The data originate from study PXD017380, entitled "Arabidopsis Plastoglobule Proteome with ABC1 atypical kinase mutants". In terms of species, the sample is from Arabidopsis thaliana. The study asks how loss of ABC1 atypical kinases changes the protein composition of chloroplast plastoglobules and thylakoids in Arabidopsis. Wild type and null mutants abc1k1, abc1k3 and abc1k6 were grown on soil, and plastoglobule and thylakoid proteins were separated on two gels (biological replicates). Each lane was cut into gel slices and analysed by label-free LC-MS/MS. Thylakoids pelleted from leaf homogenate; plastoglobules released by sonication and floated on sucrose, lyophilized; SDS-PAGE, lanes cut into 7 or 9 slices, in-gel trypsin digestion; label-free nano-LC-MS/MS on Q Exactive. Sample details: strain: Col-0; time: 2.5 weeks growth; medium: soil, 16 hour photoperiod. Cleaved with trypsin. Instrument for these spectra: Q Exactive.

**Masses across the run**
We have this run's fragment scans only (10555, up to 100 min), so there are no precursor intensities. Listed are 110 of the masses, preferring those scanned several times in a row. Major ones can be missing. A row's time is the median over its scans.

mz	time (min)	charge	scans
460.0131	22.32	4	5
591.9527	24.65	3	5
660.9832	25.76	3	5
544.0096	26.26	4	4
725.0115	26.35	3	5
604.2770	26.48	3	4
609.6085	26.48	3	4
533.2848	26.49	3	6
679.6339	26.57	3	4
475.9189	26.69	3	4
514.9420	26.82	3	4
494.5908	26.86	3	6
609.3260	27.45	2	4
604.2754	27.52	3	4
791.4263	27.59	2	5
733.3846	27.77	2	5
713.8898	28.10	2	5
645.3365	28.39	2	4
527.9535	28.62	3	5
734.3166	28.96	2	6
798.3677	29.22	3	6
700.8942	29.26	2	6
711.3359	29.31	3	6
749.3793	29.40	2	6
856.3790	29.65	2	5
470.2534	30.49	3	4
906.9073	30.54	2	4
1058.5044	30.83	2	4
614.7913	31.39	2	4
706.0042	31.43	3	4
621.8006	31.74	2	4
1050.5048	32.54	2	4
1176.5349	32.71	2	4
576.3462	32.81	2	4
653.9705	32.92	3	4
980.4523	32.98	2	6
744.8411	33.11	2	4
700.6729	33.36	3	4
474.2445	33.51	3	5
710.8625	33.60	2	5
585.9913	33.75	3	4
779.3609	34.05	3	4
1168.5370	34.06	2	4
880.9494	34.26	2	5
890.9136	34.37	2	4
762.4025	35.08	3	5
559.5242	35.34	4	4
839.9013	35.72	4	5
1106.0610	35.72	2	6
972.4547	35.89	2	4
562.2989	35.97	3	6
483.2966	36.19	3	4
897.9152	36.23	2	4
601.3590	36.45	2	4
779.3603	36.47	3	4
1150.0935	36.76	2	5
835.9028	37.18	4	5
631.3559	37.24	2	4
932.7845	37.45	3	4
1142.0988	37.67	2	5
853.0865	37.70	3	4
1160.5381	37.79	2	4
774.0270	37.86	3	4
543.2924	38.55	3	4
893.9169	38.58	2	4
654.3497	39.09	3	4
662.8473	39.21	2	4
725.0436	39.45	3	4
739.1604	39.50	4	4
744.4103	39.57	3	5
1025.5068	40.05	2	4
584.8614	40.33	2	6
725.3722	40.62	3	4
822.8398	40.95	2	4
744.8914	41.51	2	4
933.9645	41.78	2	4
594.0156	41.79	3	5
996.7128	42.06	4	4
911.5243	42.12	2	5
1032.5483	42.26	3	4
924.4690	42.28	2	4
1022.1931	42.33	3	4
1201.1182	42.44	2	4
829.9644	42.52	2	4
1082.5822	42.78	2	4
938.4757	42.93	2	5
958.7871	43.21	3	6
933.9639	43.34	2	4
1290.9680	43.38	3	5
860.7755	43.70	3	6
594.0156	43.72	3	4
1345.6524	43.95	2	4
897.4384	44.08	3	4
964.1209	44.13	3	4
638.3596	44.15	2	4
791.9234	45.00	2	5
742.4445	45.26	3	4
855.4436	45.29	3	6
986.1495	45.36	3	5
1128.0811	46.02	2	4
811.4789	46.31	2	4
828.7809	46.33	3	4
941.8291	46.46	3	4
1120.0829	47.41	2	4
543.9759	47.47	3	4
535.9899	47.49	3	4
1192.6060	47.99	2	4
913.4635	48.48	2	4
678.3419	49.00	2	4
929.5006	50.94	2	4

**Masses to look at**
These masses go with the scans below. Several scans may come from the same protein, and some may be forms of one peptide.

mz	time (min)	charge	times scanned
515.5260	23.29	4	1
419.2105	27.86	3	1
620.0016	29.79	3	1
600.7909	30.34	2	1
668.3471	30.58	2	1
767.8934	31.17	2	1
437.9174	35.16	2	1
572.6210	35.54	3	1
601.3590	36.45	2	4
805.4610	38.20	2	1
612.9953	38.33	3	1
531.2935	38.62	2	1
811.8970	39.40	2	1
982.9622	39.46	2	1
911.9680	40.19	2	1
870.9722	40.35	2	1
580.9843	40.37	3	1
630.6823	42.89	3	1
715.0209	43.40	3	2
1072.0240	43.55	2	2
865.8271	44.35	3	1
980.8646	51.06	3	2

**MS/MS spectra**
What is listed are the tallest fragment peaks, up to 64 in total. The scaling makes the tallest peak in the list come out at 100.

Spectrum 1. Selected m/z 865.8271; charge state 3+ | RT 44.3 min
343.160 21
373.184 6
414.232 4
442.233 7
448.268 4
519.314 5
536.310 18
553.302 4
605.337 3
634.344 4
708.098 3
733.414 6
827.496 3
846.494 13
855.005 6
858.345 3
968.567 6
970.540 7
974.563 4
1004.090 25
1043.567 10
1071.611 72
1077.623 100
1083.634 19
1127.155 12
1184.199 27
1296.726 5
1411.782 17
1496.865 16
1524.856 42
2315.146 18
Proposed sequence: DLNVFANLRPATVLPQLVDASTLK, probability 99%
Matched peaks: {"y20^2+": 1077.623, "y10": 1071.611, "b14": 1524.856, "y19^2+": 1004.090, "b3": 343.160, "y10^2+": 536.310, "b13": 1411.782, "a14": 1496.865, "y8": 846.494, "y21^2+": 1127.155, "b9": 1043.567, "b4": 442.233, "y18^2+": 968.567, "y16^2+": 855.005, "y7": 733.414, "y5": 519.314, "int PQLVD": 553.302, "y9": 974.563, "y6": 634.344}

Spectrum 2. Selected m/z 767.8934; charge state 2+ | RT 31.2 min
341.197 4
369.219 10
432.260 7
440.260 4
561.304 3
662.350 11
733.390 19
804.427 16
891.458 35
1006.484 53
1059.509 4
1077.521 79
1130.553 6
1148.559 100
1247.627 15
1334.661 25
Proposed sequence: SLSVAADSAATESLGR, probability 99%
Matched peaks: {"y12": 1148.559, "y11": 1077.521, "y10": 1006.484, "y9": 891.458, "y14": 1334.661, "y7": 733.390, "y8": 804.427, "y13": 1247.627, "y6": 662.350, "b4-H2O": 369.219, "y4": 432.260, "y12-H2O": 1130.553, "y11-H2O": 1059.509, "y5": 561.304}

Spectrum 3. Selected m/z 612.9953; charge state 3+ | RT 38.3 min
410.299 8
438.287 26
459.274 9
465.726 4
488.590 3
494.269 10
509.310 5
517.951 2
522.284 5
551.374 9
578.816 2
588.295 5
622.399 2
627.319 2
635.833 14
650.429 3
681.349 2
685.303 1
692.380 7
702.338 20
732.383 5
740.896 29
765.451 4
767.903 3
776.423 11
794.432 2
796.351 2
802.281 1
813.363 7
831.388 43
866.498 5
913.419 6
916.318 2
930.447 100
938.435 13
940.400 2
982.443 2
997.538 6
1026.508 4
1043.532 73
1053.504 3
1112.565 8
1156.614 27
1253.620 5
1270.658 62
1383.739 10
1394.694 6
Proposed sequence: EGVAPINLIVENEFHR, probability 99%
Matched peaks: {"y7": 930.447, "y8": 1043.532, "y10": 1270.658, "y6": 831.388, "y12^2+": 740.896, "y9": 1156.614, "y5": 702.338, "y10^2+": 635.833, "y13^2+": 776.423, "y11": 1383.739, "y11^2+": 692.380, "y6-H2O": 813.363, "y7-NH3": 913.419, "y4": 588.295, "y12-NH3^2+": 732.383, "y10-NH3": 1253.620, "y8-NH3": 1026.508, "y7^2+": 465.726, "int PINLIV": 650.429, "y13-NH3^2+": 767.903, "y9^2+": 578.816, "y10-NH3^2+": 627.319, "b7": 681.349, "y13^3+": 517.951, "b8": 794.432, "y5-NH3": 685.303}

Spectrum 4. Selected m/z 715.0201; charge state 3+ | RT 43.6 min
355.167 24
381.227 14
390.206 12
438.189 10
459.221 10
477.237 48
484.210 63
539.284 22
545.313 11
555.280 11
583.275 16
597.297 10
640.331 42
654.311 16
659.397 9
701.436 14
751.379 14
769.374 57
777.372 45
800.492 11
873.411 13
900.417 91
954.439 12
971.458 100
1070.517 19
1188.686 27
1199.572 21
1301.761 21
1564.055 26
Proposed sequence: SIFEIPGAEEVAMETASFSK, probability 90%
Matched peaks: {"y9": 971.458, "y8": 900.417, "int PGAEE": 484.210, "y7": 769.374, "b4": 477.237, "y15^2+": 777.372, "y6": 640.331, "y5": 539.284, "y11": 1199.572, "y10": 1070.517, "int PGAEEV": 583.275, "int IFE": 390.206, "y9-NH3": 954.439, "b4-H2O": 459.221}

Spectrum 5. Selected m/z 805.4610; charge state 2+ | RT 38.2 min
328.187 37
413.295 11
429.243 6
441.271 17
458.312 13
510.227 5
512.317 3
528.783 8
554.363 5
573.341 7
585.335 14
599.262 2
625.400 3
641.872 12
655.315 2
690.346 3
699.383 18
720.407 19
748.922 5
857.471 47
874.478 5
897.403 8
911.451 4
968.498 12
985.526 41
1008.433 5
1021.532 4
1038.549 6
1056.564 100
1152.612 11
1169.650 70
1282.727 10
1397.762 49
Proposed sequence: LVDILAQHFDIVAR, probability 99%
Matched peaks: {"y9": 1056.564, "y10": 1169.650, "y12": 1397.762, "y7": 857.471, "y8": 985.526, "b3": 328.187, "y6": 720.407, "y12^2+": 699.383, "b4": 441.271, "y10^2+": 585.335, "y4": 458.312, "y8-NH3": 968.498, "y11^2+": 641.872, "b10": 1152.612, "y11": 1282.727, "y9^2+": 528.783, "y5": 573.341, "y7^2+": 429.243, "y9-H2O": 1038.549, "y13^2+": 748.922, "b5": 554.363, "b6": 625.400}

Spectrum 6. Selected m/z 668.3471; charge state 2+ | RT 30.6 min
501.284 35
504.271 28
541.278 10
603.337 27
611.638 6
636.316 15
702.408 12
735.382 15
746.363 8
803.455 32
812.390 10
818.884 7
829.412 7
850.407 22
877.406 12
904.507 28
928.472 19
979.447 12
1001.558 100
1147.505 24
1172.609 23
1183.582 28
Proposed sequence: YGNPTTVVLEDK, probability 99%
Matched peaks: {"y9": 1001.558, "y9^2+": 501.284, "y7": 803.455, "y8": 904.507, "y4": 504.271, "y5": 603.337, "y11": 1172.609, "b9-NH3": 928.472, "y6": 702.408}

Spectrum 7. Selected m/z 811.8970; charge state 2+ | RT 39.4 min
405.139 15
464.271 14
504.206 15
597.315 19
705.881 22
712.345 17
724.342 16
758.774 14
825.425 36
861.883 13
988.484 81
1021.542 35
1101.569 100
Proposed sequence: GYSDVLYLDC[+71.0371]IYK, probability 40%
Matched peaks: {"y8": 1101.569, "y7": 988.484, "y6": 825.425, "y4": 597.315, "y5": 712.345, "b4-H2O": 405.139, "b5-H2O": 504.206}

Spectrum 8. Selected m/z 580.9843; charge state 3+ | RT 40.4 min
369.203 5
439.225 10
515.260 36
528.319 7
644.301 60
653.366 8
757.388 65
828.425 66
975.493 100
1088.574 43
Proposed sequence: GNITAPVIFALENEPR, probability 90%
Matched peaks: {"y8": 975.493, "y7": 828.425, "y6": 757.388, "y5": 644.301, "y9": 1088.574, "y4": 515.260, "b7": 653.366, "int PVIFA": 528.319}

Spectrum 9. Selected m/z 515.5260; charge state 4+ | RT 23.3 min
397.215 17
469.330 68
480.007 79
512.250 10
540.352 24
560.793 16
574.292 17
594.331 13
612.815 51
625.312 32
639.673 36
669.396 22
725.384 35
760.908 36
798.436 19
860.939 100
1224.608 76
Proposed sequence: AAPVAEAPKPAEEEEAPKPK, probability 90%
Matched peaks: {"y16^2+": 860.939, "y18^4+": 480.007, "y11": 1224.608, "y11^2+": 612.815, "y18^3+": 639.673, "y14^2+": 760.908, "y13^2+": 725.384, "y5": 540.352, "y6": 669.396, "y7": 798.436, "y16^3+": 574.292}

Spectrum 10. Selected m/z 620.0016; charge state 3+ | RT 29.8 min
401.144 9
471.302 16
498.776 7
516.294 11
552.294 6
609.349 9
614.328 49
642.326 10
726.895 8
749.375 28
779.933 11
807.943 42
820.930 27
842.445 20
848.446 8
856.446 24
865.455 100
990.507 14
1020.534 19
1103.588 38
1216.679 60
Proposed sequence: KDGNNILLFRPEENAK, probability 90%
Matched peaks: {"y15^2+": 865.455, "y10": 1216.679, "p-NH3^3+": 614.328, "y14^2+": 807.943, "y9": 1103.588, "b14^2+": 820.930, "b15^2+": 856.446, "y8": 990.507, "b6": 642.326, "int DGNN": 401.144}

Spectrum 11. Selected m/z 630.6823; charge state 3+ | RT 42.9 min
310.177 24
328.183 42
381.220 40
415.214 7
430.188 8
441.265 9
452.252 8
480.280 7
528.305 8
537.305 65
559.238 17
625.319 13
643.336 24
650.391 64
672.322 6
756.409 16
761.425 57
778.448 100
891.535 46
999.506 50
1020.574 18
Proposed sequence: LDVLSDLNEIQLGVAYK, probability 99%
Matched peaks: {"y7": 778.448, "y5": 537.305, "y6": 650.391, "y7-NH3": 761.425, "b9": 999.506, "y8": 891.535, "b3": 328.183, "y3": 381.220, "b6": 643.336, "y2": 310.177, "y9": 1020.574, "b7": 756.409, "b6-H2O": 625.319, "b4": 441.265, "b5": 528.305, "y4": 480.280}

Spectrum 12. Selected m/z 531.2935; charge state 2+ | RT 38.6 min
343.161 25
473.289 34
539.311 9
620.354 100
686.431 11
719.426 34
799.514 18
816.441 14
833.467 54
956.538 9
Proposed sequence: DLNVFANLR, probability 99%
Matched peaks: {"y5": 620.354, "y7": 833.467, "y4": 473.289, "y6": 719.426, "b3": 343.161, "y7-NH3": 816.441}

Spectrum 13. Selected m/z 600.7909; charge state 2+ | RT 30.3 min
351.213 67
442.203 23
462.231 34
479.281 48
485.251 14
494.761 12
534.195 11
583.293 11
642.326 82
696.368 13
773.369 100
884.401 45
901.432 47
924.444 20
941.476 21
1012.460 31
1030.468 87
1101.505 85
Proposed sequence: VAEQMYQFGK, probability 99%
Matched peaks: {"y6": 773.369, "y8": 1030.468, "y9": 1101.505, "y5": 642.326, "y7": 901.432, "y7-NH3": 884.401, "y4-NH3": 462.231, "y8-H2O": 1012.460}

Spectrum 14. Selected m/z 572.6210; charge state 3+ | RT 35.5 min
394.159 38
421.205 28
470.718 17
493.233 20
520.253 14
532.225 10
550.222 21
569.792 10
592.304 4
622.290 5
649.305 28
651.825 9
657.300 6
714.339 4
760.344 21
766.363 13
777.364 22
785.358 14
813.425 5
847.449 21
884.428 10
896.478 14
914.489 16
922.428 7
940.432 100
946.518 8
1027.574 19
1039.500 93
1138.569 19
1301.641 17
Proposed sequence: AITEYVVYQVEHGAH, probability 99%
Matched peaks: {"y8": 940.432, "y9": 1039.500, "y6": 649.305, "y7": 777.364, "y7-NH3": 760.344, "int TEYV": 493.233, "y10": 1138.569, "y11": 1301.641, "y8^2+": 470.718, "y9^2+": 520.253, "y13^2+": 766.363, "y5-H2O": 532.225, "y10^2+": 569.792, "y8-H2O": 922.428}

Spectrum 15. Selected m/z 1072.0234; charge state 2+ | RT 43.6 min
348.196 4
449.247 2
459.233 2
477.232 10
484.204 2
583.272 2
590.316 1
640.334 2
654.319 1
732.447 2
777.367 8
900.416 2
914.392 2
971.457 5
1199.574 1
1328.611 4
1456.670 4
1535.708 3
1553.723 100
The same neutral mass as scan 4, at another charge and at about the same time. Shared peaks include scan 4's b4, y6, y8, y9, y11 and y15^2+.
Proposed sequence: SIFEIPGAEEVAMETASFSK, probability 90%
Matched peaks: {"y15": 1553.723, "b4": 477.232, "y15^2+": 777.367, "y9": 971.457, "y14": 1456.670, "b3": 348.196, "y12": 1328.611, "y15-H2O": 1535.708, "y8": 900.416, "b4-H2O": 459.233, "int PGAEEV": 583.272, "y6": 640.334, "int PGAEE": 484.204, "y11": 1199.574, "b5": 590.316}

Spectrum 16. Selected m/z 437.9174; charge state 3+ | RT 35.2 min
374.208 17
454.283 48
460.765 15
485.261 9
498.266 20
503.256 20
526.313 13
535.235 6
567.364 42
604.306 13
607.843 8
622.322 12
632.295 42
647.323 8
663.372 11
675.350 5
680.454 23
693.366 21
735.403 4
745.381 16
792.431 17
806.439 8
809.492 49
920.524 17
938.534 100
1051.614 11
Proposed sequence: PYIEEIIHAVK, probability 99%
Matched peaks: {"y8": 938.534, "y7": 809.492, "y4": 454.283, "b5": 632.295, "y5": 567.364, "y6": 680.454, "b8^2+": 498.266, "b4": 503.256, "b3": 374.208, "y8-H2O": 920.524, "b6": 745.381, "y8-H2O^2+": 460.765, "y9^2+": 526.313, "y9": 1051.614, "int IEEI": 485.261, "y10^2+": 607.843}

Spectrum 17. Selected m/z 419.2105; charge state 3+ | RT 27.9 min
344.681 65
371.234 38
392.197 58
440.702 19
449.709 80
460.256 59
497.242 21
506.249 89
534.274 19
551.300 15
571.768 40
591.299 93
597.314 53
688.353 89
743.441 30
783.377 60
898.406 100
Proposed sequence: IMLDGEHGIDR, probability 99%
Matched peaks: {"y8": 898.406, "y9^2+": 506.249, "y8^2+": 449.709, "y7": 783.377, "y4": 460.256, "y7^2+": 392.197, "y5": 597.314, "y10^2+": 571.768, "y9-H2O^2+": 497.242, "y8-H2O^2+": 440.702}

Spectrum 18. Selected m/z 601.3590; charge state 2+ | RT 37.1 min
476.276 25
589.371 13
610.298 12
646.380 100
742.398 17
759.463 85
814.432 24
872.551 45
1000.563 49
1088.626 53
Proposed sequence: LSELLGIEVTK, probability 90%
Matched peaks: {"y6": 646.380, "y7": 759.463, "y10": 1088.626, "y8": 872.551, "y4": 476.276}

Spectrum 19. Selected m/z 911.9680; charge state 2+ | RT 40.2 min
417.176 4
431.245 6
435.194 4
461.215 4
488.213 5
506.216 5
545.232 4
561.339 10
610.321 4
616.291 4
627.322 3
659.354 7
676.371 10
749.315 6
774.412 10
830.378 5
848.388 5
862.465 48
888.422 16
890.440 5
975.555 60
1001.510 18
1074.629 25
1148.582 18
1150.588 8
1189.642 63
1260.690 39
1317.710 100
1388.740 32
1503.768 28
Proposed sequence: AFTDAGADVLSVDSLVSR, probability 99%
Matched peaks: {"y13": 1317.710, "y11": 1189.642, "y9": 975.555, "y8": 862.465, "y12": 1260.690, "y14": 1388.740, "y15": 1503.768, "y10": 1074.629, "y5": 561.339, "y6": 676.371, "y13^2+": 659.354, "b8": 749.315, "b5": 506.216, "b9-H2O": 830.378, "b9": 848.388, "b5-H2O": 488.213, "b6-H2O": 545.232, "b4": 435.194, "b4-H2O": 417.176}

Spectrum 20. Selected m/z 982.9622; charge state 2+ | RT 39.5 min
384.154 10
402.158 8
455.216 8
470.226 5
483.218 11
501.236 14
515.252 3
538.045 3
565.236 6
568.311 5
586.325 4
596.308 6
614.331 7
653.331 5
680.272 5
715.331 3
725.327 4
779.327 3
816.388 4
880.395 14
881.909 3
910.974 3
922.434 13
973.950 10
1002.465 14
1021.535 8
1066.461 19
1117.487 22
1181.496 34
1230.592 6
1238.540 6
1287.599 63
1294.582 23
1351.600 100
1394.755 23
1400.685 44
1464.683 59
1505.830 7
Proposed sequence: GTGADVIGLDWTVDM[+15.9949]ADGR, probability 99%
Matched peaks: {"y12": 1351.600, "y12-CH4SO": 1287.599, "y13": 1464.683, "b14": 1400.685, "y10": 1181.496, "y11": 1294.582, "y9": 1066.461, "y8": 880.395, "y9-CH4SO": 1002.465, "b6": 501.236, "b6-H2O": 483.218, "b5-H2O": 384.154, "p-H2O^2+": 973.950, "b5": 402.158, "y5": 565.236, "b7-H2O": 596.308, "y6": 680.272, "b8-H2O": 653.331, "y8-CH4SO": 816.388, "y7": 779.327}

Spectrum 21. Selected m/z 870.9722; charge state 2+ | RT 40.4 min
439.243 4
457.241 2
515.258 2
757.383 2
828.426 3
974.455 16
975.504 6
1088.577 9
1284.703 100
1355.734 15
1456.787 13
Same neutral mass as scan 8, in a different charge state and at about the same time. Recurring here: that scan's y4, y6, y7, y8 and y9.
Proposed sequence: GNITAPVIFALENEPR, probability 99%
Matched peaks: {"y11": 1284.703, "y12": 1355.734, "y13": 1456.787, "y9": 1088.577, "y8": 975.504, "y7": 828.426, "b5": 457.241, "y6": 757.383, "y4": 515.258}

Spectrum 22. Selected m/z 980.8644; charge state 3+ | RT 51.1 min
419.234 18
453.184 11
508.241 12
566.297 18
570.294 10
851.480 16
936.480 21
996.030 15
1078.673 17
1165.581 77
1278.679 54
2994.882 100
Proposed sequence: LNDNLLSIVGAENPVLISAAEQIFSAGGK, probability 60%
Matched peaks: {"y12": 1165.581, "y13": 1278.679, "y9": 936.480, "y6": 566.297, "y5": 419.234, "y17^2+": 851.480, "b5": 570.294}

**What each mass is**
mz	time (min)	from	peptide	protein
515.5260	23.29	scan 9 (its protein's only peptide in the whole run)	AAPVAEAPKPAEEEEAPKPK	At1g57720 (rests on one peptide)
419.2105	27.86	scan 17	IMLDGEHGIDR	FBA1
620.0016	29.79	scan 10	KDGNNILLFRPEENAK	BCAT3
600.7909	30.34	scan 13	VAEQMYQFGK	SPS2
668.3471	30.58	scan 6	YGNPTTVVLEDK	CGS1
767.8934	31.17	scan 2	SLSVAADSAATESLGR	PURA
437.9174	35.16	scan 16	PYIEEIIHAVK	HEME1
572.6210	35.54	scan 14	AITEYVVYQVEHGAH	HEME1
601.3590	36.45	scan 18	LSELLGIEVTK	PGK1
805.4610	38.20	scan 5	LVDILAQHFDIVAR	PURA
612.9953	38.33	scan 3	EGVAPINLIVENEFHR	BCAT3
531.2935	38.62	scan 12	DLNVFANLR	IMDH3
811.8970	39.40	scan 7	GYSDVLYLDC[+71.0371]IYK (only a guess)	BCAT3, if the peptide is right
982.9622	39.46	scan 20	GTGADVIGLDWTVDM[+15.9949]ADGR	HEME1
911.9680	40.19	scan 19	AFTDAGADVLSVDSLVSR	Putative carboxyphosphonoenolpyruvate mutase (Q9ZW77)
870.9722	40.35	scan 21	GNITAPVIFALENEPR	SPS2
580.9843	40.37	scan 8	GNITAPVIFALENEPR	SPS2
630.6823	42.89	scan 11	LDVLSDLNEIQLGVAYK	PURA
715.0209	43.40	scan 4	SIFEIPGAEEVAMETASFSK	DAP
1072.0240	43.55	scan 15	SIFEIPGAEEVAMETASFSK	DAP
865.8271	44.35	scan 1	DLNVFANLRPATVLPQLVDASTLK	IMDH3
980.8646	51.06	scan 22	LNDNLLSIVGAENPVLISAAEQIFSAGGK (uncertain)	SPS2, if the peptide is right

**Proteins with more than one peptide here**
- Scans 1 and 12: 2 peptides of 3-isopropylmalate dehydrogenase 3, chloroplastic (IMDH3, Q9SA14). These scans cover residues 139-162 of its 404 residues.
- Scans 2, 5 and 11: 3 peptides of Adenylosuccinate synthetase, chloroplastic (PURA, Q96529). These scans cover residues 46-61, 84-97 and 397-413 of its 490 residues.
- Scans 3 and 10: 2 peptides of Branched-chain-amino-acid aminotransferase 3, chloroplastic (BCAT3, Q9M401). These scans cover residues 141-156 and 234-249 of its 413 residues. Scan 7 may belong here too.
- Scans 8, 13 and 21: 2 peptides of Solanesyl diphosphate synthase 2, chloroplastic (SPS2, Q76FS5). These scans cover residues 290-299 and 332-347 of its 417 residues. Scan 22 may belong here too.
- Scans 14, 16 and 20: 3 peptides of Uroporphyrinogen decarboxylase 1, chloroplastic (HEME1, Q93ZB6). These scans cover residues 240-254, 277-287 and 311-329 of its 418 residues.